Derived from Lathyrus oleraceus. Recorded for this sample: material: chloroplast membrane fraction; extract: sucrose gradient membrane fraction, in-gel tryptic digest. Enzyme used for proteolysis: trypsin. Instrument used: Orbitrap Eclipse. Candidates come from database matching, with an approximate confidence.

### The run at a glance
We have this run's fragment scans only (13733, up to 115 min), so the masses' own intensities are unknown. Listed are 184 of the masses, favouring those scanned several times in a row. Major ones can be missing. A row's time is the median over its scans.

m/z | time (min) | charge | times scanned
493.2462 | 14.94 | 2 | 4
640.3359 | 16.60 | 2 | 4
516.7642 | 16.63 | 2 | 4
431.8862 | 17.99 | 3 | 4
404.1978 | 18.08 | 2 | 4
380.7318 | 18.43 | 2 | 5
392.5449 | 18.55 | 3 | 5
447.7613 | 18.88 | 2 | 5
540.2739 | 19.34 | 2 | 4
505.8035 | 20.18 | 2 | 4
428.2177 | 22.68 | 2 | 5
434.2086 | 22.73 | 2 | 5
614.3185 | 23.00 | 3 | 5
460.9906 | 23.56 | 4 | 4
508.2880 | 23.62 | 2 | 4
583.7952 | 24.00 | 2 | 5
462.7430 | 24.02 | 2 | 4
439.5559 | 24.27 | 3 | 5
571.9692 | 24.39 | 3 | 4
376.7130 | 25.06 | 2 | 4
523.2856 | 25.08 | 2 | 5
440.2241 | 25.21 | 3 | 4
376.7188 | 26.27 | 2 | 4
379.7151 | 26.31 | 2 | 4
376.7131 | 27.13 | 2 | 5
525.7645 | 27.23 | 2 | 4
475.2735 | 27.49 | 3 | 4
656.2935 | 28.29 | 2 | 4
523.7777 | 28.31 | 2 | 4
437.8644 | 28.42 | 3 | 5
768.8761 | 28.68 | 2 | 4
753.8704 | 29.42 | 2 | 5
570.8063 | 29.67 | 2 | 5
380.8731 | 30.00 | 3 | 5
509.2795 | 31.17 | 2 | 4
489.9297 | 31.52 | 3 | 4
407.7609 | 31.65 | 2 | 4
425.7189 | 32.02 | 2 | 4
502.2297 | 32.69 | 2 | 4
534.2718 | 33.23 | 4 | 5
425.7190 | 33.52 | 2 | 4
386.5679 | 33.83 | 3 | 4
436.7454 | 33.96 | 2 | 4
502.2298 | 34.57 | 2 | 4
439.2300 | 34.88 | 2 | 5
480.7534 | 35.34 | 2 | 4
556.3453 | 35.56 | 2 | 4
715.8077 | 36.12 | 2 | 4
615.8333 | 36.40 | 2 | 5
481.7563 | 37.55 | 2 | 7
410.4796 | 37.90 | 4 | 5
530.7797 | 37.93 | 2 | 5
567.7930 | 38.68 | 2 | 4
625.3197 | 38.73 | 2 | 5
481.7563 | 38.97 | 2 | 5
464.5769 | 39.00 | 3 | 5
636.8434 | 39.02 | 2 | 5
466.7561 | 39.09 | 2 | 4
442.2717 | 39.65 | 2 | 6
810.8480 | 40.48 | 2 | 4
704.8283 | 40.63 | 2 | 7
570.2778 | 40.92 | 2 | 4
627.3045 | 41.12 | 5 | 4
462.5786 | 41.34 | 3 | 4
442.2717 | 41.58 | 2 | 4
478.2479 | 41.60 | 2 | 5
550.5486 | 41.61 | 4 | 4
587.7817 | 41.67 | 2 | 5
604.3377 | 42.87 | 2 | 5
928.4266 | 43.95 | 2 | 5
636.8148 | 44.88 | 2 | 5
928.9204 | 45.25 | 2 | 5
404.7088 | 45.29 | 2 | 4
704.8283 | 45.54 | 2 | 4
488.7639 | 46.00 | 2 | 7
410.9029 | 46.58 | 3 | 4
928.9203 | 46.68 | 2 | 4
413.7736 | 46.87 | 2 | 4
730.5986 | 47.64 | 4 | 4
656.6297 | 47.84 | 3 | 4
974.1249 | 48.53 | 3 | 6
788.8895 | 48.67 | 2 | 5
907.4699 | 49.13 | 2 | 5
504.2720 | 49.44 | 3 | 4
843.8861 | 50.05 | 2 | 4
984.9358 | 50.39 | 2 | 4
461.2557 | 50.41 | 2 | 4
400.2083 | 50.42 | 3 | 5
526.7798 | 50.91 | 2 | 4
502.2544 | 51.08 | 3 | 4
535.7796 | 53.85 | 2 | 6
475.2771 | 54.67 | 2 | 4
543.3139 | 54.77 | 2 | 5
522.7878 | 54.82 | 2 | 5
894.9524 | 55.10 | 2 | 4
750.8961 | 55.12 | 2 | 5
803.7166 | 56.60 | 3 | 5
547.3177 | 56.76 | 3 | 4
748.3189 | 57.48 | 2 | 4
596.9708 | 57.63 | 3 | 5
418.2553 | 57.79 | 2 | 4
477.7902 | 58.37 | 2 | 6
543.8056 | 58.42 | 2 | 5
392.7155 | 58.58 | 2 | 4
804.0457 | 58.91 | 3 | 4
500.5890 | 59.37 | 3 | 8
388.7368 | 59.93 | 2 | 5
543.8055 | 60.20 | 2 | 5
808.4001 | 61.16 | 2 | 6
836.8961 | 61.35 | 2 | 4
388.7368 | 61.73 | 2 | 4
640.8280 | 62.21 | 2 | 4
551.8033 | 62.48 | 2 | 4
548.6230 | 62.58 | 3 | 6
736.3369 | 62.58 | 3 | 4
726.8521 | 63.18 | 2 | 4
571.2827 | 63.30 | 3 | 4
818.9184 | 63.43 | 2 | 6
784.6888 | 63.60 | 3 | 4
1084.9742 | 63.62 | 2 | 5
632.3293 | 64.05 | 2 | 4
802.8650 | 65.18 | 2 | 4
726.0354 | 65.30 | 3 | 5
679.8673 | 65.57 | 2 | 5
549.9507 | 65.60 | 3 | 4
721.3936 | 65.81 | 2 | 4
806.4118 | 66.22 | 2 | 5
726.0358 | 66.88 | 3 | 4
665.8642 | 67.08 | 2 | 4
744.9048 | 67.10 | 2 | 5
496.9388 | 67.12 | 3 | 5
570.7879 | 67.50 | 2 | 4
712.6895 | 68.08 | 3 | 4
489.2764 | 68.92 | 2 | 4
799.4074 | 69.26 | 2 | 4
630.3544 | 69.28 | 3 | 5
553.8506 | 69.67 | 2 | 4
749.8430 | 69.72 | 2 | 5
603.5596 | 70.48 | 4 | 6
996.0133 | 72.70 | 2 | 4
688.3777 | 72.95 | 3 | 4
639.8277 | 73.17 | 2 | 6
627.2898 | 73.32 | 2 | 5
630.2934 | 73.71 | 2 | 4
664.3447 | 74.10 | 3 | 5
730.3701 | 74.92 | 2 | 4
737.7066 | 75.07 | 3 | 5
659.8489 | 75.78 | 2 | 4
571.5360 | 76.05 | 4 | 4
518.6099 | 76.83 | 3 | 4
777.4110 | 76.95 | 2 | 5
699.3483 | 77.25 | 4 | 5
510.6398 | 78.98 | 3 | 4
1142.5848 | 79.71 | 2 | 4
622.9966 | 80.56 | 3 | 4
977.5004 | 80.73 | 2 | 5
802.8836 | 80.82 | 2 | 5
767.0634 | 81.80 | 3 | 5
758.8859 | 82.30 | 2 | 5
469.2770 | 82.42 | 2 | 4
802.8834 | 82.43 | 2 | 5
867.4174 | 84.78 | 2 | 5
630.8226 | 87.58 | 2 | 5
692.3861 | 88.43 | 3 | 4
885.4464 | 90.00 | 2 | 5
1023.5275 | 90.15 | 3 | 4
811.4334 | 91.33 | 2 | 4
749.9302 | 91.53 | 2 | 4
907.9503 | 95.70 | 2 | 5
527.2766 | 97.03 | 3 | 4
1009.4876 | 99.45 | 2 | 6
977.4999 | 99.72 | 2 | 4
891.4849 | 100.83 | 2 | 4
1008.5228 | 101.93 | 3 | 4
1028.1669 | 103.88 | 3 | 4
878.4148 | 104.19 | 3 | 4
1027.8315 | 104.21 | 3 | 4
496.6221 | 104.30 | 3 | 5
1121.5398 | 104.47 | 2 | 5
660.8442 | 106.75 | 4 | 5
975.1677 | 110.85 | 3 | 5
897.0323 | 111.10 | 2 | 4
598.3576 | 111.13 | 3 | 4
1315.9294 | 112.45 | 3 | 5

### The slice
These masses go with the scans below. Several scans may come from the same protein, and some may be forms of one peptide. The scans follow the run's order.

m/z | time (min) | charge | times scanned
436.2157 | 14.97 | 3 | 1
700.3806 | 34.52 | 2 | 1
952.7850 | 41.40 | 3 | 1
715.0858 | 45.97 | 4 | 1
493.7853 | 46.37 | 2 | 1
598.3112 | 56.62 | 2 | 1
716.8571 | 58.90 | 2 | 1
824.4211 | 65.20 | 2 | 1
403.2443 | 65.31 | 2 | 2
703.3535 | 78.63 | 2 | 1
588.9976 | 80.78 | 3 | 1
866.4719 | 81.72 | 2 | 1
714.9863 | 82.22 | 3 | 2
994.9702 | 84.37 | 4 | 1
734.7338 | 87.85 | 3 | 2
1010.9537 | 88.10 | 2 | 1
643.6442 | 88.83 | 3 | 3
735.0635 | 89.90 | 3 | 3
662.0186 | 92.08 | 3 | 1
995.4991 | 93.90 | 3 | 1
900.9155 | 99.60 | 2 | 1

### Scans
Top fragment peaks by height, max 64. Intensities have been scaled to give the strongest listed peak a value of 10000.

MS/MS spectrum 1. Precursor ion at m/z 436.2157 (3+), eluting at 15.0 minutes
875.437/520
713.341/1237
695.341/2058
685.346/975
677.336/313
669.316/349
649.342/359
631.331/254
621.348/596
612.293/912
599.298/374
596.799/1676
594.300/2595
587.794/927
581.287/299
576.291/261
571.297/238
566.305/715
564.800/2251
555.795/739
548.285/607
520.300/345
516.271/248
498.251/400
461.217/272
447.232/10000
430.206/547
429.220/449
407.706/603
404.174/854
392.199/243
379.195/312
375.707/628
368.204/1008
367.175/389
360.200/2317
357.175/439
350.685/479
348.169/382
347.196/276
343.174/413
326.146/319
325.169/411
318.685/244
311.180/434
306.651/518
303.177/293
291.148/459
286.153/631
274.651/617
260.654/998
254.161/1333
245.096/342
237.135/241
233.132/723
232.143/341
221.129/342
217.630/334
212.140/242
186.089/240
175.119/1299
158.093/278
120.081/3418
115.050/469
Peptide: GGPRPM(ox)TFSGQR (prob. 99%)
Identified fragments: 447.232: y4, 120.081: Imm-F, 594.300: y5, 360.200: y3, 564.800: y10-CH4SO(2+), 596.799: y10(2+), 254.161: int(PR), 175.119: y1, 713.341: b7, 368.204: b4, 685.346: a7, 587.794: y10-H2O(2+), 612.293: b6, 233.132: b5(2+), 286.153: y2-NH3, 875.437: y8-CH4SO, 306.651: b6(2+), 115.050: b2, 429.220: y4-H2O, 357.175: b7(2+), 343.174: y3-NH3, 498.251: int(PRPM(ox)), 348.169: b7-H2O(2+), 599.298: int(PRPM(ox)T), 649.342: b7-CH4SO, 245.096: int(PM(ox)), 677.336: y6-H2O, 303.177: y2, 158.093: y1-NH3, 461.217: y8-H2O(2+), 576.291: y5-H2O, 186.089: int(GQ)

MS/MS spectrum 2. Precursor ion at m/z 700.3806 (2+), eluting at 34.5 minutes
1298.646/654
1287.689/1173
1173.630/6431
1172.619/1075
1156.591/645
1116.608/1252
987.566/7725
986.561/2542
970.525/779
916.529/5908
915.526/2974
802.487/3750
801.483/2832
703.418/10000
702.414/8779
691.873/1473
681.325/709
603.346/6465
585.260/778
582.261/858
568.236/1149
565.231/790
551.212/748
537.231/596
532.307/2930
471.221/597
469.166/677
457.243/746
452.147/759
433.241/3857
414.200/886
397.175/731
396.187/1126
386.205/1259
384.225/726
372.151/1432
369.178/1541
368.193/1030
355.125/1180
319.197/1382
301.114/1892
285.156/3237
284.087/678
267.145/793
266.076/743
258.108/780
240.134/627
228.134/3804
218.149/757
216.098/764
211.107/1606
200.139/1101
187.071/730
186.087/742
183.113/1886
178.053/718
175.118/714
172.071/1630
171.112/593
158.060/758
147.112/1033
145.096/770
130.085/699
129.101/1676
Peptide: INGEANVVAVNTAK (prob. 99%)
Identified fragments: 702.414: y7, 603.346: y6, 433.241: y4, 228.134: b2, 285.156: b3, 915.526: y9, 532.307: y5, 801.483: y8, 986.561: y10, 301.114: int(NGE), 129.101: y1-H2O, 172.071: int(NG), 211.107: b2-NH3, 691.873: p-NH3(2+), 372.151: int(NGEA), 319.197: y3, 386.205: a4, 396.187: b4-H2O, 200.139: a2, 1172.619: y12, 147.112: y1, 414.200: b4, 267.145: b3-H2O, 258.108: int(GEA), 216.098: int(NT), 218.149: y2, 186.087: int(AN), 397.175: b4-NH3, 187.071: int(GE), 384.225: int(ANVV), 681.325: b7-NH3, 130.085: y1-NH3, 171.112: int(VA)

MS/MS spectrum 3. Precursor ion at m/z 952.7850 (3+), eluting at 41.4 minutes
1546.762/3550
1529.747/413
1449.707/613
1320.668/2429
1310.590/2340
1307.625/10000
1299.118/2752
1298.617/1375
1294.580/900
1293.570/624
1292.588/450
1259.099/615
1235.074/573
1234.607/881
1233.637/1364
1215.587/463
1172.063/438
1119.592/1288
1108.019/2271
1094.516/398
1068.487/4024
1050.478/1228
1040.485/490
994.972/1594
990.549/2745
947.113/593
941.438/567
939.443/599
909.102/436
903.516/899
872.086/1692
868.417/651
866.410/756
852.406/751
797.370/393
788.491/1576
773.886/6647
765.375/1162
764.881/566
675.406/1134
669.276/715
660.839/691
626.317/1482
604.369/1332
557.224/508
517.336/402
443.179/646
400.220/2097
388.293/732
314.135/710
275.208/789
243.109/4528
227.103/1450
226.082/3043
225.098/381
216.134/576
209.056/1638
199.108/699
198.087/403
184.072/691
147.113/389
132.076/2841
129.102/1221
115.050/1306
Peptide: NQPSSKPEPESEPESNESDLASELKK (prob. 99%)
Identified fragments: 1307.625: y24(2+), 773.886: y14(2+), 243.109: b2, 1546.762: y14, 226.082: b2-NH3, 1299.118: y24-NH3(2+), 990.549: y9, 1320.668: y12, 1310.590: b12, 1108.019: y20(2+), 400.220: int(PSSK), 872.086: y24(3+), 994.972: y18(2+), 788.491: y7, 626.317: int(PSSKPE), 227.103: int(PE), 1298.617: y24-H2O(2+), 1233.637: y11, 604.369: y5, 1119.592: y10, 1050.478: y19-H2O(2+), 129.102: y1-H2O, 765.375: y14-NH3(2+), 675.406: y6, 1294.580: b12-NH3+i, 903.516: y8, 275.208: y2, 388.293: y3, 669.276: int(PEPESE), 314.135: int(PES), 199.108: int(PE-CO), 660.839: y12(2+), 868.417: b8, 443.179: int(EPES), 1293.570: b12-NH3, 1259.099: y23(2+), 1449.707: y13, 947.113: p-NH3(3+), 216.134: int(SK), 764.881: y14-H2O(2+), 557.224: int(PESNE), 1215.587: y22(2+), 1292.588: b12-H2O, 1172.063: y21(2+), 1529.747: y14-NH3, 517.336: y4, 1094.516: b10, 147.113: y1, 225.098: b2-H2O

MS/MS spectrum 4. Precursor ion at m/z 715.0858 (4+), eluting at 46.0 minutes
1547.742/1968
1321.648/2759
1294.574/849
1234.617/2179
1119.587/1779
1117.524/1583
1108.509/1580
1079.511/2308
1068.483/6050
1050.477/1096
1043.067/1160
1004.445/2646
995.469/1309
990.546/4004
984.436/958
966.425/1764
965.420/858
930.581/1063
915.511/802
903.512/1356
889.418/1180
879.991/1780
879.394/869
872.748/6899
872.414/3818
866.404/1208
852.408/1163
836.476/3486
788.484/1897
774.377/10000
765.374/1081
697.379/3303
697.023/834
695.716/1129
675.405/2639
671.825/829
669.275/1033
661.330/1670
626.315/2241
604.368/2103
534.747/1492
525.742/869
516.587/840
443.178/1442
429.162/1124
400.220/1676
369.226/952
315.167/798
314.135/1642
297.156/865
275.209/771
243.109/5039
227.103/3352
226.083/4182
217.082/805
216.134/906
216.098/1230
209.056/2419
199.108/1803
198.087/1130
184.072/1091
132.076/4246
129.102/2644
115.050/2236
Against scan 3, the neutral mass is about 0.98 Da heavier. Recurring here: scan 3's b2, y2, y5, y6, y7, y8, y9 and y10. Moved by the same mass, divided by the ion's charge: scan 3's y11 to 1234.617, y12 to 1321.648, y12(2+) to 661.330, y14 to 1547.742, y14(2+) to 774.377.
Peptide: NQPSSKPEPESEPESN(deam)ESDLASELKK (prob. 98%)
Identified fragments: 774.377: y14(2+), 872.748: y24(3+)+i, 243.109: b2, 226.083: b2-NH3, 990.546: y9, 872.414: y24(3+), 1321.648: y12, 129.102: y1-H2O, 675.405: y6, 626.315: int(PSSKPE), 1234.617: y11, 604.368: y5, 1547.742: y14, 788.484: y7, 1119.587: y10, 400.220: int(PSSK), 661.330: y12(2+), 314.135: int(PES), 1108.509: y20(2+), 443.178: int(EPES), 903.512: y8, 995.469: y18(2+), 429.162: int(PESN(deam)), 765.374: y14-H2O(2+), 669.275: int(PEPESE), 516.587: y14(3+), 275.209: y2

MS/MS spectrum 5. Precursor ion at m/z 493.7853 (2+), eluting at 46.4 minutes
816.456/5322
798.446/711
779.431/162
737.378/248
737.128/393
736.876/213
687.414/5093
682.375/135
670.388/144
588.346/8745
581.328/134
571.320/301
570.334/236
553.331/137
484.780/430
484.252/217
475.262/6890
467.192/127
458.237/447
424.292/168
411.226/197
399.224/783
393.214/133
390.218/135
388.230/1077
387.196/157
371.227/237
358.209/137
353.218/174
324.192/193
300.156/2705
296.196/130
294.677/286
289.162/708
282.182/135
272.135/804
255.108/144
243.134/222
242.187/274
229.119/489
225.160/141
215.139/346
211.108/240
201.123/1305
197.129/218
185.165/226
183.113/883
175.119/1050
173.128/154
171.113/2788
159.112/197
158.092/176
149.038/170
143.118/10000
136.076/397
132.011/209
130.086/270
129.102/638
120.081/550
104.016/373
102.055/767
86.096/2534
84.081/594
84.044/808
Peptide: GIEVISVNR (prob. 99%)
Identified fragments: 143.118: a2, 588.346: y5, 475.262: y4, 816.456: y7, 687.414: y6, 171.113: b2, 300.156: b3, 86.096: Imm-L/I, 201.123: int(IS), 388.230: y3, 175.119: y1, 183.113: int(IS-H2O), 84.044: Imm-E-H2O, 272.135: y2-NH3, 399.224: b4, 102.055: Imm-E, 798.446: y7-H2O, 289.162: y2, 229.119: int(EV), 458.237: y4-NH3, 484.780: p-H2O(2+), 215.139: int(IE-CO), 571.320: y5-NH3, 294.677: y5(2+), 211.108: int(EV-H2O), 371.227: a4, 570.334: y5-H2O, 243.134: int(IE), 158.092: y1-NH3, 173.128: int(IS-CO), 670.388: y6-NH3, 581.328: b6-H2O

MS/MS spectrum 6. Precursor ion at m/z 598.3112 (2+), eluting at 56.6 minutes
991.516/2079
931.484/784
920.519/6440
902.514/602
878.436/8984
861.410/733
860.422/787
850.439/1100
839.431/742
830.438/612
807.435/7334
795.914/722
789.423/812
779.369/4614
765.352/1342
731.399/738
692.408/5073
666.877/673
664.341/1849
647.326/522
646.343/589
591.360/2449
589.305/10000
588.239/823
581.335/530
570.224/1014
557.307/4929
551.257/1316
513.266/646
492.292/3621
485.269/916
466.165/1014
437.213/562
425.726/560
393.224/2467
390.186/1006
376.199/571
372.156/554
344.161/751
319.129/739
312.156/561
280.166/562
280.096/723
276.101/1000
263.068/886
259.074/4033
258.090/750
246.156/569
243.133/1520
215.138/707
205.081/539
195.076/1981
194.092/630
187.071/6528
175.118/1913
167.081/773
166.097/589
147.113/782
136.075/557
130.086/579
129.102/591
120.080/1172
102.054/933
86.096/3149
Peptide: QM(ox)IDTVVFAR (prob. 99%)
Identified fragments: 589.305: p-H2O(2+), 807.435: y7, 920.519: y8, 692.408: y6, 259.074: b2-NH3, 492.292: y4, 86.096: Imm-L/I, 393.224: y3, 591.360: y5, 175.118: y1, 120.080: Imm-F, 276.101: b2, 789.423: y7-H2O, 258.090: b2-H2O, 902.514: y8-H2O, 376.199: y3-NH3, 246.156: y2, 372.156: b3-NH3

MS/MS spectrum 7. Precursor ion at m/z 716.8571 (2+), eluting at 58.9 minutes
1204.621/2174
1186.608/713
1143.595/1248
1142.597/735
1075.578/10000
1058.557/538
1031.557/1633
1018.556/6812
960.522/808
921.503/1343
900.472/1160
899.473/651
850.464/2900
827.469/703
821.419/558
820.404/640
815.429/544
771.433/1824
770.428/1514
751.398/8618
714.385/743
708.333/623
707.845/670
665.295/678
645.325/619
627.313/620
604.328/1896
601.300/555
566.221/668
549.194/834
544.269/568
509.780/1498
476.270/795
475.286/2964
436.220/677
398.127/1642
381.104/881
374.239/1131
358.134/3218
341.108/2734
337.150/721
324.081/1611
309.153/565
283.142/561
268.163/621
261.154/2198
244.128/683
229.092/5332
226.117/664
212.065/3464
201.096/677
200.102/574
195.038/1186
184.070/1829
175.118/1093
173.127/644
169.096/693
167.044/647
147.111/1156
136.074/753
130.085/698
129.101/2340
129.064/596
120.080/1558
Peptide: NNEGPAVFETLNK (prob. 99%)
Identified fragments: 1075.578: y10, 751.398: y6, 1018.556: y9, 229.092: b2, 212.065: b2-NH3, 358.134: b3, 475.286: y4, 850.464: y7, 341.108: b3-NH3, 129.101: y1-H2O, 261.154: y2, 1204.621: y11, 604.328: y5, 398.127: b4-NH3, 120.080: Imm-F, 509.780: y9(2+), 921.503: y8, 147.111: y1, 374.239: y3, 1186.608: y11-H2O, 130.085: y1-NH3, 169.096: int(PA), 244.128: y2-NH3, 665.295: b7-NH3, 201.096: a2, 707.845: p-H2O(2+), 566.221: b6-NH3, 226.117: int(GPA), 708.333: p-NH3(2+), 268.163: int(PAV), 645.325: int(PAVFET), 1058.557: y10-NH3

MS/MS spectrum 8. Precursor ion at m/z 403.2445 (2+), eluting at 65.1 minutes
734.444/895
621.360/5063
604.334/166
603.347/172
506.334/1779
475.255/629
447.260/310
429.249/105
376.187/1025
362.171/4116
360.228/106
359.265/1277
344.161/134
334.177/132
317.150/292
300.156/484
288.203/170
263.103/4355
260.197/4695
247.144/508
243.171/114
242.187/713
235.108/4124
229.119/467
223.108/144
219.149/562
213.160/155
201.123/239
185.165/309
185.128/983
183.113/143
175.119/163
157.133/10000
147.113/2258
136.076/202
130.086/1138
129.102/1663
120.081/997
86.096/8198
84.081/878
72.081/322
Peptide: ALDFVLK (prob. 99%)
Identified fragments: 157.133: a2, 86.096: Imm-L/I, 621.360: y5, 260.197: y2, 263.103: int(DF), 235.108: int(DF-CO), 362.171: int(DFV), 147.113: y1, 506.334: y4, 129.102: y1-H2O, 359.265: y3, 130.086: y1-NH3, 376.187: int(LDF), 120.081: Imm-F, 185.128: b2, 734.444: y6, 84.081: Imm-K-NH3, 242.187: y2-H2O, 475.255: int(LDFV), 219.149: int(FV-CO), 247.144: int(FV), 300.156: b3, 229.119: int(LD), 72.081: Imm-V, 185.165: int(VL-CO), 201.123: int(LD-CO), 603.347: y5-H2O, 604.334: y5-NH3, 213.160: int(VL), 243.171: y2-NH3, 360.228: int(FVL)

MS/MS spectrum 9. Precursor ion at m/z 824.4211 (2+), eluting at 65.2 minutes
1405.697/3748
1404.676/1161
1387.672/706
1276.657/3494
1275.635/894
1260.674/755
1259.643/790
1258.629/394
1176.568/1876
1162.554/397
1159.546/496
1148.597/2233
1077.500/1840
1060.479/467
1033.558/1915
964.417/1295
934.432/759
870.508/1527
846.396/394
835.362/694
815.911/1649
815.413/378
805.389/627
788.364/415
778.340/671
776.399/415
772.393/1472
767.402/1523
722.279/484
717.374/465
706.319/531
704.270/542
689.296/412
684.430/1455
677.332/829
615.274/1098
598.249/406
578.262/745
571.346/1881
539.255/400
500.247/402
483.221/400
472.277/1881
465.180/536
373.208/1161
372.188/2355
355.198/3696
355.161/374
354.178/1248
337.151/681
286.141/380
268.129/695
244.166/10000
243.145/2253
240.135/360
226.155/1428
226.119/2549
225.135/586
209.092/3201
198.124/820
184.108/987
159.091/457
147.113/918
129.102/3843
Peptide: NKEQDYWLVVEPK (prob. 99%)
Identified fragments: 244.166: y2, 129.102: y1-H2O, 1405.697: y11, 355.198: y3-H2O, 1276.657: y10, 226.119: b2-NH3, 372.188: b3, 243.145: b2, 1148.597: y9, 472.277: y4, 571.346: y5, 1176.568: b9, 1077.500: b8, 815.911: p-NH3(2+), 870.508: y7, 767.402: y12(2+), 684.430: y6, 226.155: y2-H2O, 964.417: b7, 354.178: b3-H2O, 373.208: y3, 1404.676: b11, 615.274: b5, 147.113: y1, 1275.635: b10, 578.262: int(DYWL), 778.340: b6, 225.135: b2-H2O, 465.180: int(DYW), 1159.546: b9-NH3, 1060.479: b8-NH3, 159.091: Imm-W, 598.249: b5-NH3, 500.247: b4, 539.255: b8(2+), 483.221: b4-NH3, 815.413: p-H2O(2+), 355.161: b3-NH3

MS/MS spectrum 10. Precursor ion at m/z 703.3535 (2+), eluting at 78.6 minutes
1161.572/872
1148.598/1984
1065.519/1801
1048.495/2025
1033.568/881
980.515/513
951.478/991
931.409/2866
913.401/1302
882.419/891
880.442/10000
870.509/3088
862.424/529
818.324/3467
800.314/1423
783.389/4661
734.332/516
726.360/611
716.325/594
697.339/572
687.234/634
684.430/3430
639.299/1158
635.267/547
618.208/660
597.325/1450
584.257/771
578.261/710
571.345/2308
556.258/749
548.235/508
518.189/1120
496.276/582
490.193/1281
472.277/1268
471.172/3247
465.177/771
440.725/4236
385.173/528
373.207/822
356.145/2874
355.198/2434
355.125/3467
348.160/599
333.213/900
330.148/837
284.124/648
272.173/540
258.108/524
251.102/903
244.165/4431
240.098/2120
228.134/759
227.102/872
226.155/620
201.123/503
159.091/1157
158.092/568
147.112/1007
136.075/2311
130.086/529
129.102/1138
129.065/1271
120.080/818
Compared with scan 9, this peptide measures about 242.14 Da lighter. Recurring here: that scan's y1, y2, y3, y4, y5, y6, y7 and y9. Shifted by that mass: that scan's b4 to 258.108 (b2 here).
Peptide: EQDYWLVVEPK (prob. 99%)
Identified fragments: 244.165: y2, 355.125: b3-H2O, 684.430: y6, 870.509: y7, 355.198: y3-H2O, 136.075: Imm-Y, 571.345: y5, 240.098: b2-H2O, 1148.598: y9, 472.277: y4, 159.091: Imm-W, 129.102: y1-H2O, 518.189: b4-H2O, 147.112: y1, 1033.568: y8, 373.207: y3, 465.177: int(DYW), 578.261: int(DYWL), 226.155: y2-H2O, 130.086: y1-NH3, 258.108: b2
Probably co-isolated: ISM(ox)PEEDLLNAPGETYSVK (3+), giving 201.123: b2, 333.213: y3, 348.160: b3, 496.276: y4, 597.325: y5, 783.389: y7, 818.324: b7, 880.442: y8, 931.409: b8, 951.478: y9, 1065.519: y10

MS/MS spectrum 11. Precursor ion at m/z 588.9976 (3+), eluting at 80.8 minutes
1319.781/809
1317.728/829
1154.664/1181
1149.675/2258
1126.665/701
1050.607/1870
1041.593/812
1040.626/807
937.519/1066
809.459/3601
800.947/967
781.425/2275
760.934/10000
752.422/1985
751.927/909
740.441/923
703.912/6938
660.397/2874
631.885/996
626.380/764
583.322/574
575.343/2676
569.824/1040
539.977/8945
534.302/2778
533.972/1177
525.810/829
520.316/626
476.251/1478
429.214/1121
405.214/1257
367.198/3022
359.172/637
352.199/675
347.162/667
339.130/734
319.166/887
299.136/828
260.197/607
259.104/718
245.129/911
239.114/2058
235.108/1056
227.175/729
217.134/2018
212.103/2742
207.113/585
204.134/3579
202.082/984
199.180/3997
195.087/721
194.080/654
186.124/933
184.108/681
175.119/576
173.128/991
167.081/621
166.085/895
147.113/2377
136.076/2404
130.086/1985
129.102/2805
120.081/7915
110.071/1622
Peptide: FPNSGIVLRPGFIYGK (prob. 99%)
Identified fragments: 760.934: y14(2+), 539.977: y15(3+), 120.081: Imm-F, 703.912: y13(2+), 809.459: y15(2+), 204.134: y2, 367.198: y3, 660.397: y12(2+), 129.102: y1-H2O, 212.103: int(PN), 575.343: y10(2+), 136.076: Imm-Y, 147.113: y1, 781.425: y7, 1149.675: y10, 217.134: a2, 130.086: y1-NH3, 752.422: y14-NH3(2+), 1050.607: y9, 937.519: y8, 569.824: b11(2+), 631.885: y11(2+), 202.082: int(NS), 186.124: y2-H2O, 245.129: b2, 751.927: y14-H2O(2+), 525.810: y9(2+), 299.136: int(PNS), 1319.781: y12, 259.104: int(NSG), 184.108: int(PN-CO), 359.172: b3, 583.322: p-NH3(3+)

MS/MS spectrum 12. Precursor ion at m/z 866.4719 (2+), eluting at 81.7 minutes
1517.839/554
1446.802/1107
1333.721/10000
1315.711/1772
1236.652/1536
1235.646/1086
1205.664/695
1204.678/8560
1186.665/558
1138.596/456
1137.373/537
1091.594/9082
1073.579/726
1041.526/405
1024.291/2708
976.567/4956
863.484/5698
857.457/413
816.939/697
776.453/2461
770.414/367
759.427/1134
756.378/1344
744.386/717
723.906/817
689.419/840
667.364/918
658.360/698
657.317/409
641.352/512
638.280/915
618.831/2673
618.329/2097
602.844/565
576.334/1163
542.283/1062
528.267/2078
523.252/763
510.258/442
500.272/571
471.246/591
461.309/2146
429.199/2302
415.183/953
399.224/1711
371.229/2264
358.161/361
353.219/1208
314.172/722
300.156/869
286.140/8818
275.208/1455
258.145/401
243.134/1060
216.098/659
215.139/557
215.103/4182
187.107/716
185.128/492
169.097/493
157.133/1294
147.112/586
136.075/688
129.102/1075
Peptide: VDAIELDLSSLDSVKK (prob. 99%)
Identified fragments: 1333.721: y12, 1091.594: y10, 286.140: b3, 1204.678: y11, 863.484: y8, 976.567: y9, 215.103: b2, 776.453: y7, 429.199: int(DAIE), 371.229: a4, 461.309: y4, 528.267: b5, 1315.711: y12-H2O, 399.224: b4, 275.208: y2, 756.378: b7, 157.133: int(AI-CO), 576.334: y5, 759.427: y14(2+), 1446.802: y13, 129.102: y1-H2O, 243.134: int(IE), 667.364: y12(2+), 300.156: int(DAI), 689.419: y6, 723.906: y13(2+), 1073.579: y10-H2O, 314.172: int(AIE), 187.107: a2, 658.360: y12-H2O(2+), 816.939: y15(2+), 471.246: int(IELD), 147.112: y1, 500.272: a5, 602.844: y11(2+), 1186.665: y11-H2O, 215.139: int(IE-CO), 1517.839: y14, 641.352: b6, 185.128: int(AI), 1138.596: b11-H2O, 510.258: b5-H2O, 258.145: a3, 358.161: int(ELD)

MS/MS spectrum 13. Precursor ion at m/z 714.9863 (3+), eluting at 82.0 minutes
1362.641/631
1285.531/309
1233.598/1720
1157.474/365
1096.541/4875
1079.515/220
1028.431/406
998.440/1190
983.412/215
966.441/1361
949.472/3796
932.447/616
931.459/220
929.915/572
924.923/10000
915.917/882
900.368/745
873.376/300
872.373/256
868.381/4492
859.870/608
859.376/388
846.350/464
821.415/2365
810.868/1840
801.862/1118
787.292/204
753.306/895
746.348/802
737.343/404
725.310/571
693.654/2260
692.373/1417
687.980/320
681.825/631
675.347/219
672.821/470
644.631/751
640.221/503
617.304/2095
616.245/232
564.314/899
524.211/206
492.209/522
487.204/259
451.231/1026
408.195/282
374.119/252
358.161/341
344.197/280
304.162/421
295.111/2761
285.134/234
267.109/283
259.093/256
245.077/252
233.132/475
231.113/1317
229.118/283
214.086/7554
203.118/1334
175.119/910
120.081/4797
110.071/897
Peptide: FM(ox)LDEEEHFQEQLFER (prob. 99%)
Identified fragments: 924.923: y14(2+), 1096.541: y8, 120.081: Imm-F, 868.381: y13(2+), 949.472: y7, 295.111: b2, 821.415: y6, 693.654: p-CH4SO(3+), 617.304: y9(2+), 810.868: y12(2+), 1233.598: y9, 692.373: y5, 966.441: y15-CH4SO(2+), 231.113: b2-CH4SO, 998.440: y15(2+), 801.862: y12-H2O(2+), 451.231: y3, 175.119: y1, 564.314: y4, 110.071: Imm-H, 915.917: y14-H2O(2+), 746.348: y11(2+), 681.825: y10(2+), 1362.641: y10, 932.447: y7-NH3, 859.870: y13-NH3(2+), 672.821: y10-H2O(2+), 846.350: b7-CH4SO, 304.162: y2, 737.343: y11-H2O(2+), 859.376: y13-H2O(2+), 358.161: int(LDE), 267.109: int(EH), 229.118: int(LD), 408.195: b3, 344.197: b3-CH4SO, 487.204: int(LDEE), 259.093: int(EE), 374.119: int(DEE), 245.077: int(DE), 285.134: int(HF), 931.459: y7-H2O, 1079.515: y8-NH3, 675.347: y5-NH3, 983.412: b8-CH4SO, 524.211: b8(2+)

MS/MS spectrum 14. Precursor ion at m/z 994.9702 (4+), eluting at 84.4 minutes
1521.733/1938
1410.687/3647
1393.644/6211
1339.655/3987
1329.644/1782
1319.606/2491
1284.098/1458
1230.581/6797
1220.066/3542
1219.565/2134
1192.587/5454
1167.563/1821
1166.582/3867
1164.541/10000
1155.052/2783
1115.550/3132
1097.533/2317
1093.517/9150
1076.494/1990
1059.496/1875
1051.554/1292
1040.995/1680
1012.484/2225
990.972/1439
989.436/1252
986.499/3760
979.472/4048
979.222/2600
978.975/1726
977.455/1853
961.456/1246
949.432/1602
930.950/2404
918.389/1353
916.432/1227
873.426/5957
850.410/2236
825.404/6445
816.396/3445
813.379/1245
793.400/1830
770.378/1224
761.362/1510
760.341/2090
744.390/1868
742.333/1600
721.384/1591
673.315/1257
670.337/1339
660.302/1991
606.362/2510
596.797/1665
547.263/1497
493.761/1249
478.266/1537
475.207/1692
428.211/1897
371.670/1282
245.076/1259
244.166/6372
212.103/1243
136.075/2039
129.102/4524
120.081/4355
Peptide: no peptide assigned

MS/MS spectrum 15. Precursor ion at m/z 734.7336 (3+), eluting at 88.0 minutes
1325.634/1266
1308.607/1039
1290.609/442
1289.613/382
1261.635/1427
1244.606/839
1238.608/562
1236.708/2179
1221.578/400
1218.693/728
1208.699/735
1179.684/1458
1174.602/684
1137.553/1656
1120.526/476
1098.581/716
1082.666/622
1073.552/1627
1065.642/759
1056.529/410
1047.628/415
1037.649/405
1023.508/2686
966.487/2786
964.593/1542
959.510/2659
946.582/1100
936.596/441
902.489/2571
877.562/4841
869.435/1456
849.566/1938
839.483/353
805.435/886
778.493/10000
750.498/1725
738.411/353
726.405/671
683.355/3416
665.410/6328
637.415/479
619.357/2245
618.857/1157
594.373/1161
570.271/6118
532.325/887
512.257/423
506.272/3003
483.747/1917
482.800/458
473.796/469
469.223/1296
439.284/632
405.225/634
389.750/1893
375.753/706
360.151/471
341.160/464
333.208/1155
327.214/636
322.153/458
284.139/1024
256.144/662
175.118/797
Peptide: LGRPAVALVSTNGPWITFM(ox)R (prob. 99%)
Identified fragments: 778.493: b8, 665.410: b7, 570.271: y4, 877.562: b9, 683.355: y5, 506.272: y4-CH4SO, 966.487: y7, 1023.508: y8, 959.510: y8-CH4SO, 902.489: y7-CH4SO, 619.357: y5-CH4SO, 1236.708: b13, 849.566: a9, 483.747: y7(2+), 389.750: b8(2+), 750.498: a8, 1137.553: y9, 1073.552: y9-CH4SO, 964.593: b10, 1179.684: b12, 869.435: y6, 1261.635: y11-CH4SO, 469.223: y3, 1325.634: y11, 594.373: b6, 618.857: b13(2+), 333.208: b7(2+), 946.582: b10-H2O, 1308.607: y11-NH3, 284.139: int(PW), 805.435: y6-CH4SO, 175.118: y1, 1065.642: b11, 1218.693: b13-H2O, 1174.602: y10-CH4SO, 256.144: int(PW-CO), 327.214: b3, 405.225: y3-CH4SO, 439.284: b9(2+), 1238.608: y10, 637.415: a7, 1120.526: y9-NH3, 360.151: int(STNG), 473.796: b10-H2O(2+), 341.160: int(GPW), 482.800: b10(2+), 322.153: y2, 936.596: a10, 512.257: y8(2+), 1047.628: b11-H2O, 1037.649: a11, 1221.578: y10-NH3

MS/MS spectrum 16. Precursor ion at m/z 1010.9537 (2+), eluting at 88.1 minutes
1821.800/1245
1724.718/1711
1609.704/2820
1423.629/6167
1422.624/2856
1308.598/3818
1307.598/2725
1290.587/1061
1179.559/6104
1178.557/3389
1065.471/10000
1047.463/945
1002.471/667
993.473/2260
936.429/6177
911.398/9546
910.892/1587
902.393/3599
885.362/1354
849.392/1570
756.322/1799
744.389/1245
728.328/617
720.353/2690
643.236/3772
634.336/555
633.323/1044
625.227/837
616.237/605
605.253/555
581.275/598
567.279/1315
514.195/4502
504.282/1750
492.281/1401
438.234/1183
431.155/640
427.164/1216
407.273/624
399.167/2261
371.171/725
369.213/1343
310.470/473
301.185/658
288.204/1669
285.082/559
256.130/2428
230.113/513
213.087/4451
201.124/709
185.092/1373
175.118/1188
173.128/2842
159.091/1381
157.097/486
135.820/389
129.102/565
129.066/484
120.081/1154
Peptide: SLPDWDEIESESESEIR (prob. 99%)
Identified fragments: 1065.471: y9, 936.429: y8, 514.195: int(PDWD), 1308.598: y11+i, 643.236: int(PDWDE), 1178.557: y10, 1422.624: y12, 173.128: a2, 1307.598: y11, 720.353: y6, 399.167: int(PDW), 756.322: int(PDWDEI), 504.282: y4, 288.204: y2, 910.892: y15(2+), 849.392: y7, 159.091: Imm-W, 175.118: y1, 633.323: y5, 1047.463: y9-H2O, 201.124: b2, 431.155: int(WDE), 581.275: b5-H2O

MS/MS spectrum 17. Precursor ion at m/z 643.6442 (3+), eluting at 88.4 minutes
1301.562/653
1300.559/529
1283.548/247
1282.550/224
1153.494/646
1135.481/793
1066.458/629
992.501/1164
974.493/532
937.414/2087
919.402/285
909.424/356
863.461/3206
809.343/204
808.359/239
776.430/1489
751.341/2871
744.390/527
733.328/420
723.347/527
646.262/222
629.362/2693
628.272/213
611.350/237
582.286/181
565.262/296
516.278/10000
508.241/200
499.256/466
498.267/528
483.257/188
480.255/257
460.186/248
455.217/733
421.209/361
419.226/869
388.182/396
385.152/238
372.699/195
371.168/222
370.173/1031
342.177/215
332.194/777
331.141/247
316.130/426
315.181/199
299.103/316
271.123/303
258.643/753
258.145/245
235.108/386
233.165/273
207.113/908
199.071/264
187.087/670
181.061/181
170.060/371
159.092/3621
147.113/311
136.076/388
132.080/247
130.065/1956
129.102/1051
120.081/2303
Peptide: KYESGWWESFLPSGQK (prob. 99%)
Identified fragments: 516.278: y5, 159.092: Imm-W, 863.461: y8, 751.341: b6, 629.362: y6, 120.081: Imm-F, 937.414: b7, 776.430: y7, 992.501: y9, 129.102: y1-H2O, 370.173: int(PSGQ), 207.113: int(SF-CO), 419.226: y4, 1135.481: b9-H2O, 332.194: y3, 258.643: y5(2+), 1301.562: b10+i, 1153.494: b9, 1066.458: b8, 974.493: y9-H2O, 1300.559: b10, 498.267: y5-H2O, 723.347: a6, 499.256: y5-NH3, 316.130: int(WE), 733.328: b6-H2O, 136.076: Imm-Y, 235.108: int(SF), 421.209: b3, 909.424: a7, 147.113: y1, 565.262: b5, 919.402: b7-H2O, 460.186: int(ESGW), 1283.548: b10-NH3, 331.141: int(SGW), 258.145: y2-NH3, 611.350: y6-H2O, 1282.550: b10-H2O, 508.241: b4, 315.181: y6(2+)

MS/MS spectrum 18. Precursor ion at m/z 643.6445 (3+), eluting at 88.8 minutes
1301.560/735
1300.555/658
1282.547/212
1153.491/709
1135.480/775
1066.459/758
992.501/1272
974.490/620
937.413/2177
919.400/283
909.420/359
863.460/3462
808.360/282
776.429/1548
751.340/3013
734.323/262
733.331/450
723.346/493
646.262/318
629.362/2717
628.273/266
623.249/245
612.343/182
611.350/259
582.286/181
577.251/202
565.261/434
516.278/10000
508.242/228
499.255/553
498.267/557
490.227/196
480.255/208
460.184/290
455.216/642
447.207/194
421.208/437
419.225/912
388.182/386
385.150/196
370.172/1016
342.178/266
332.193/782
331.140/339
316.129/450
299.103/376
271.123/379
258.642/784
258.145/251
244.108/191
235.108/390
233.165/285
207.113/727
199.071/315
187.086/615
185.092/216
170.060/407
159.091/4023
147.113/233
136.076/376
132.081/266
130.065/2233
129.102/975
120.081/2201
Same precursor as scan 17 and at about the same time. Recurring here: scan 17's y3, y4, y5, y5(2+), y6, y7, y8 and y9.
Peptide: KYESGWWESFLPSGQK (prob. 99%)
Identified fragments: 516.278: y5, 159.091: Imm-W, 863.460: y8, 751.340: b6, 629.362: y6, 120.081: Imm-F, 937.413: b7, 776.429: y7, 992.501: y9, 370.172: int(PSGQ), 129.102: y1-H2O, 419.225: y4, 258.642: y5(2+), 332.193: y3, 1135.480: b9-H2O, 1066.459: b8, 1301.560: b10+i, 207.113: int(SF-CO), 1153.491: b9, 1300.555: b10, 974.490: y9-H2O, 498.267: y5-H2O, 499.255: y5-NH3, 723.346: a6, 733.331: b6-H2O, 316.129: int(WE), 421.208: b3, 565.261: b5, 235.108: int(SF), 136.076: Imm-Y, 909.420: a7, 331.140: int(SGW), 460.184: int(ESGW), 919.400: b7-H2O, 611.350: y6-H2O, 258.145: y2-NH3, 147.113: y1, 508.242: b4, 185.092: int(PS), 1282.547: b10-H2O, 577.251: b9(2+), 490.227: b4-H2O, 244.108: int(GW)

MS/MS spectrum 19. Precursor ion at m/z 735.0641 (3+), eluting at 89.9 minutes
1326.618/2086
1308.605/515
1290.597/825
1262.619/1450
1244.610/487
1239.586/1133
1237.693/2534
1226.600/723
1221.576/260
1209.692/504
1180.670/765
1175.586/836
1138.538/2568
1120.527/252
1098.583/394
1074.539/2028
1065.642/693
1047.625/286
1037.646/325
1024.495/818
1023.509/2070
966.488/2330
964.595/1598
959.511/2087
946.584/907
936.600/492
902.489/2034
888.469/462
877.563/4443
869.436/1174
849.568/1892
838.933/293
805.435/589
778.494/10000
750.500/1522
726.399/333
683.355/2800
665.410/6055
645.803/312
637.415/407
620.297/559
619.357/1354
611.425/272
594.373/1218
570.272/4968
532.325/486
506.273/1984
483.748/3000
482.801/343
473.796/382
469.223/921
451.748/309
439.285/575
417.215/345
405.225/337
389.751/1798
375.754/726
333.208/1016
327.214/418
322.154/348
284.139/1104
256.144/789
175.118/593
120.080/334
Compared with scan 15, this peptide measures about 0.99 Da heavier. The peaks in common include scan 15's y2, y3, y4, y5, y6, y7, y7(2+) and y8. Shifted by that mass: that scan's b12 to 1180.670, b13 to 1237.693, y9 to 1138.538, y10 to 1239.586, y11 to 1326.618.
Peptide: LGRPAVALVSTN(deam)GPWITFM(ox)R (prob. 99%)
Identified fragments: 778.494: b8, 665.410: b7, 570.272: y4, 877.563: b9, 483.748: y7(2+), 683.355: y5, 1138.538: y9, 1237.693: b13, 966.488: y7, 959.511: y8-CH4SO, 1326.618: y11, 1023.509: y8, 902.489: y7-CH4SO, 1074.539: y9-CH4SO, 506.273: y4-CH4SO, 849.568: a9, 389.751: b8(2+), 964.595: b10, 750.500: a8, 1262.619: y11-CH4SO, 619.357: y5-CH4SO, 594.373: b6, 869.436: y6, 1239.586: y10, 284.139: int(PW), 333.208: b7(2+), 469.223: y3, 946.584: b10-H2O, 1175.586: y10-CH4SO, 256.144: int(PW-CO), 1180.670: b12, 1065.642: b11, 175.118: y1, 805.435: y6-CH4SO, 439.285: b9(2+), 620.297: y10(2+), 1308.605: y11-H2O, 1209.692: a13, 936.600: a10, 327.214: b3, 637.415: a7, 473.796: b10-H2O(2+), 322.154: y2, 482.801: b10(2+), 405.225: y3-CH4SO, 120.080: Imm-F, 1037.646: a11, 451.748: y7-CH4SO(2+), 1047.625: b11-H2O, 1221.576: y10-H2O, 1120.527: y9-H2O

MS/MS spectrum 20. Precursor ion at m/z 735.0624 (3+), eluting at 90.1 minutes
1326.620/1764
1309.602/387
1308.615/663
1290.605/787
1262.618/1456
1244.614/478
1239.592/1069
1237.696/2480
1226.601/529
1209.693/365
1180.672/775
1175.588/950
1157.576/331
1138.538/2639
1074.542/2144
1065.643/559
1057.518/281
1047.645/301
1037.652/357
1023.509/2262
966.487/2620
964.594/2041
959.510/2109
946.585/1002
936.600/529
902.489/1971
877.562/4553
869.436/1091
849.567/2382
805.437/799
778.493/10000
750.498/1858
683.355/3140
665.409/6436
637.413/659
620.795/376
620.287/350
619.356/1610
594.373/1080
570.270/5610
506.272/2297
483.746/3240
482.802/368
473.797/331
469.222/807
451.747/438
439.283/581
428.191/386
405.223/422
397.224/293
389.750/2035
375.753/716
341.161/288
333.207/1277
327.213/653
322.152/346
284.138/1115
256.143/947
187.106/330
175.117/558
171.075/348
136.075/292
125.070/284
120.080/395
The same precursor as scan 19 and at about the same time. The peaks in common include that scan's y6, y7, y7(2+), y8, y9, y10, y10(2+) and y11.
Peptide: LGRPAVALVSTN(deam)GPWITFM(ox)R (prob. 99%)
Identified fragments: 778.493: b8, 665.409: b7, 570.270: y4, 877.562: b9, 483.746: y7(2+), 683.355: y5, 1138.538: y9, 966.487: y7, 1237.696: b13, 849.567: a9, 506.272: y4-CH4SO, 1023.509: y8, 1074.542: y9-CH4SO, 959.510: y8-CH4SO, 964.594: b10, 389.750: b8(2+), 902.489: y7-CH4SO, 750.498: a8, 1326.620: y11, 619.356: b13(2+), 1262.618: y11-CH4SO, 333.207: b7(2+), 284.138: int(PW), 869.436: y6, 594.373: b6, 1239.592: y10, 946.585: b10-H2O, 1175.588: y10-CH4SO, 256.143: int(PW-CO), 469.222: y3, 805.437: y6-CH4SO, 1180.672: b12, 1308.615: y11-H2O, 637.413: a7, 327.213: b3, 439.283: b9(2+), 1065.643: b11, 175.117: y1, 936.600: a10, 451.747: y7-CH4SO(2+), 405.223: y3-CH4SO, 120.080: Imm-F, 1309.602: y11-NH3, 482.802: b10(2+), 1209.693: a13, 1037.652: a11, 620.287: y10(2+), 322.152: y2, 473.797: b10-H2O(2+), 187.106: int(VS), 1047.645: b11-H2O, 397.224: int(PWI), 341.161: int(GPW)

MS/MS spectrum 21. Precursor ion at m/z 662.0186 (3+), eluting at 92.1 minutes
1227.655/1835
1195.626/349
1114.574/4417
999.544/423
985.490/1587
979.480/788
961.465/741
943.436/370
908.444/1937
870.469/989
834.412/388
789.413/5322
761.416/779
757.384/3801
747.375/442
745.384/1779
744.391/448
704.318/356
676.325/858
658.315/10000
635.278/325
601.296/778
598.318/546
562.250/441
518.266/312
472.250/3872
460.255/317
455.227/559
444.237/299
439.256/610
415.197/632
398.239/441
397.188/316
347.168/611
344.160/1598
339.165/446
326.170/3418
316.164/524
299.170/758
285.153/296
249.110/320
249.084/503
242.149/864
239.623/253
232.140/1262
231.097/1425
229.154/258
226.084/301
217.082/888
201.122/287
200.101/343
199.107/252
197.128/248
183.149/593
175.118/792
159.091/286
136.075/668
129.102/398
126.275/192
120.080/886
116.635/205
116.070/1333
Peptide: KVDGFEIPLDLVGEPAER (prob. 99%)
Identified fragments: 658.315: y6, 789.413: b7, 1114.574: b10, 472.250: y4, 757.384: y7, 326.170: b3-NH3, 1227.655: b11, 985.490: y9, 870.469: y8, 120.080: Imm-F, 676.325: b6, 175.118: y1, 761.416: a7, 601.296: y5, 439.256: int(IPLD), 455.227: y4-NH3, 598.318: y11(2+), 999.544: b9, 1195.626: y11

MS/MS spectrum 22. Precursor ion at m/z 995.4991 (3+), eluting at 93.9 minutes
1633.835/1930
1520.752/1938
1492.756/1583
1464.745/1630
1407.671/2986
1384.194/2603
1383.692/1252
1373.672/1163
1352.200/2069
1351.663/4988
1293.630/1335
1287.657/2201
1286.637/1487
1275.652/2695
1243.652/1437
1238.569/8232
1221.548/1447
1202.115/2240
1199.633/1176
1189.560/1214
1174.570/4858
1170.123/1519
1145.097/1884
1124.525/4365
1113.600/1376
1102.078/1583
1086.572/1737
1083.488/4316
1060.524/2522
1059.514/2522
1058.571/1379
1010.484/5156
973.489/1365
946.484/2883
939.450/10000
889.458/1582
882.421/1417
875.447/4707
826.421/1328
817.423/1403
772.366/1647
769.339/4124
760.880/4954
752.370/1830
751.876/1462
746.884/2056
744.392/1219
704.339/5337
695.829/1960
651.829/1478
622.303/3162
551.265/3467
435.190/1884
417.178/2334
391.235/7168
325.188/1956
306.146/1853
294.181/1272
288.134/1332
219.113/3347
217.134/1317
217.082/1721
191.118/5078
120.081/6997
Peptide: FASEFNSSGRPLNILINNAGIM(ox)AC(cam)PFK (prob. 99%)
Identified fragments: 939.450: y8, 1238.569: y11, 391.235: y3, 120.081: Imm-F, 704.339: b13(2+), 1010.484: y9, 191.118: a2, 1351.663: y12, 760.880: b14(2+), 1174.570: y11-CH4SO, 875.447: y8-CH4SO, 1124.525: y10, 1083.488: b10, 769.339: y6, 551.265: y4, 219.113: b2, 622.303: y5, 1407.671: b13, 946.484: y9-CH4SO, 1275.652: y23(2+), 1384.194: y25(2+)+i, 1060.524: y10-CH4SO, 417.178: b4-H2O, 1202.115: y22(2+), 1287.657: y12-CH4SO, 695.829: b13-NH3(2+), 325.188: int(PLN), 1520.752: b14, 1633.835: b15, 435.190: b4, 1145.097: y21(2+), 306.146: b3, 752.370: b14-NH3(2+), 217.082: int(SE), 1464.745: y13, 1492.756: a14, 1170.123: y22-CH4SO(2+), 751.876: b14-H2O(2+), 1221.548: y11-NH3, 1243.652: y23-CH4SO(2+), 882.421: y7, 817.423: b15(2+), 1293.630: b12, 288.134: b3-H2O, 294.181: y2, 1383.692: y25(2+)

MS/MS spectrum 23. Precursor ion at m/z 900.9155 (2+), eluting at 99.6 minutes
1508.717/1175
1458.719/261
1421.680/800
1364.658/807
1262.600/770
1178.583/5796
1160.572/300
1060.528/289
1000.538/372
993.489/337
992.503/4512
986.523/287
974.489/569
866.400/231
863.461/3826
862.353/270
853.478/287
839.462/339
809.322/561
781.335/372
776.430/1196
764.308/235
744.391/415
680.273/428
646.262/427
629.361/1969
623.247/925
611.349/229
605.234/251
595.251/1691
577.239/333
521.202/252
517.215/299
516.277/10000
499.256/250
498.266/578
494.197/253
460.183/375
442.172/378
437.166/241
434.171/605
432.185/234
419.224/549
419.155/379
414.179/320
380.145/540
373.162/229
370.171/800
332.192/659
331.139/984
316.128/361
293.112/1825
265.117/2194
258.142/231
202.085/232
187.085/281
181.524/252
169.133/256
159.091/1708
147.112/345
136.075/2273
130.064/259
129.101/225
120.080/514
Compared with scan 17, the neutral mass is about 128.09 Da lighter. Shared peaks include that scan's y1, y3, y4, y5, y6, y7, y8 and y9. Shifted by that mass: that scan's b3 to 293.112 (b2 here), b4 to 380.145 (b3 here), b5 to 437.166 (b4 here), b6 to 623.247 (b5 here), b7 to 809.322 (b6 here).
Peptide: YESGWWESFLPSGQK (prob. 99%)
Identified fragments: 516.277: y5, 1178.583: y10, 992.503: y9, 863.461: y8, 136.075: Imm-Y, 265.117: a2, 629.361: y6, 293.112: b2, 159.091: Imm-W, 595.251: a5, 776.430: y7, 1508.717: y13, 331.139: int(SGW), 623.247: b5, 1364.658: y11, 370.171: int(PSGQ), 1421.680: y12, 332.192: y3, 498.266: y5-H2O, 974.489: y9-H2O, 809.322: b6, 419.224: y4, 380.145: b3, 120.080: Imm-F, 419.155: b4-H2O, 460.183: int(ESGW), 316.128: int(WE), 147.112: y1, 1160.572: y10-H2O, 517.215: int(SGWW), 605.234: b5-H2O, 499.256: y5-NH3, 437.166: b4, 258.142: y2-NH3, 611.349: y6-H2O, 129.101: y1-H2O

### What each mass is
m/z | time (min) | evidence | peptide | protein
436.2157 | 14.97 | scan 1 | GGPRPM(ox)TFSGQR | peptidylprolyl isomerase (A0A9D4Y465)
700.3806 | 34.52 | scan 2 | INGEANVVAVNTAK | NAD(P)-binding domain-containing protein (A0A9D4YFR8)
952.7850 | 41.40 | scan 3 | NQPSSKPEPESEPESNESDLASELKK | Uncharacterized protein (A0A9D4YDF9)
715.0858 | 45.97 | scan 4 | NQPSSKPEPESEPESN(deam)ESDLASELKK | Uncharacterized protein (A0A9D4YDF9)
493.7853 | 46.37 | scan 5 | GIEVISVNR | NAD(P)-binding domain-containing protein (A0A9D4YFR8)
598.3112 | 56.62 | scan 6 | QM(ox)IDTVVFAR | Variant 2 (A0A9D5A259)
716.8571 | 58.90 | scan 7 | NNEGPAVFETLNK | Chloroplast lumen common family protein (A0A9D4WP59)
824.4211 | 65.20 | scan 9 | NKEQDYWLVVEPK | Uncharacterized protein (A0A9D5AHZ8)
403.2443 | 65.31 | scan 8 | ALDFVLK | peptidylprolyl isomerase (A0A9D4Y465)
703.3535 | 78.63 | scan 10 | EQDYWLVVEPK | Uncharacterized protein (A0A9D5AHZ8)
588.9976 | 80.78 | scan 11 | FPNSGIVLRPGFIYGK | NAD(P)-binding domain-containing protein (A0A9D4YFR8)
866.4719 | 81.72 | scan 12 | VDAIELDLSSLDSVKK | TIC32
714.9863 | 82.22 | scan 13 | FM(ox)LDEEEHFQEQLFER | Uncharacterized protein (A0A9D5AHZ8)
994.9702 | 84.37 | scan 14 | unlabelled | -
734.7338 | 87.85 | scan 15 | LGRPAVALVSTNGPWITFM(ox)R | Uncharacterized protein (A0A9D5AHZ8)
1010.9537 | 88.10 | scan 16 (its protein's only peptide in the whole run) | SLPDWDEIESESESEIR | Transmembrane protein (A0A9D4ZY69) (rests on one peptide)
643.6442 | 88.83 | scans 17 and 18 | KYESGWWESFLPSGQK | Uncharacterized protein (A0A9D5AHZ8)
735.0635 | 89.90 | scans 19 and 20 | LGRPAVALVSTN(deam)GPWITFM(ox)R | Uncharacterized protein (A0A9D5AHZ8)
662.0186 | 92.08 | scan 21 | KVDGFEIPLDLVGEPAER | NAD(P)-binding domain-containing protein (A0A9D4YFR8)
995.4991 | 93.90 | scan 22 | FASEFNSSGRPLNILINNAGIM(ox)AC(cam)PFK | TIC32
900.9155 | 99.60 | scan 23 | YESGWWESFLPSGQK | Uncharacterized protein (A0A9D5AHZ8)

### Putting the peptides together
- Scans 1 and 8: 2 peptides of peptidylprolyl isomerase (KIW84_036278, A0A9D4Y465). These scans cover residues 193-211 of its 232 residues.
- Scans 2, 5, 11 and 21: 4 peptides of NAD(P)-binding domain-containing protein (KIW84_024032, A0A9D4YFR8). These scans cover residues 90-98, 150-163, 204-219 and 221-238 of its 300 residues.
- Scans 9, 10, 13, 15, 17, 18, 19, 20 and 23: 6 peptides of Uncharacterized protein (KIW84_054176, A0A9D5AHZ8). These scans cover residues 98-113, 121-133, 145-164 and 205-220 of its 225 residues.
- Scans 12 and 22: 2 peptides of Short-chain dehydrogenase TIC 32, chloroplastic (TIC32, Q6RVV4). These scans cover residues 83-125 of its 316 residues.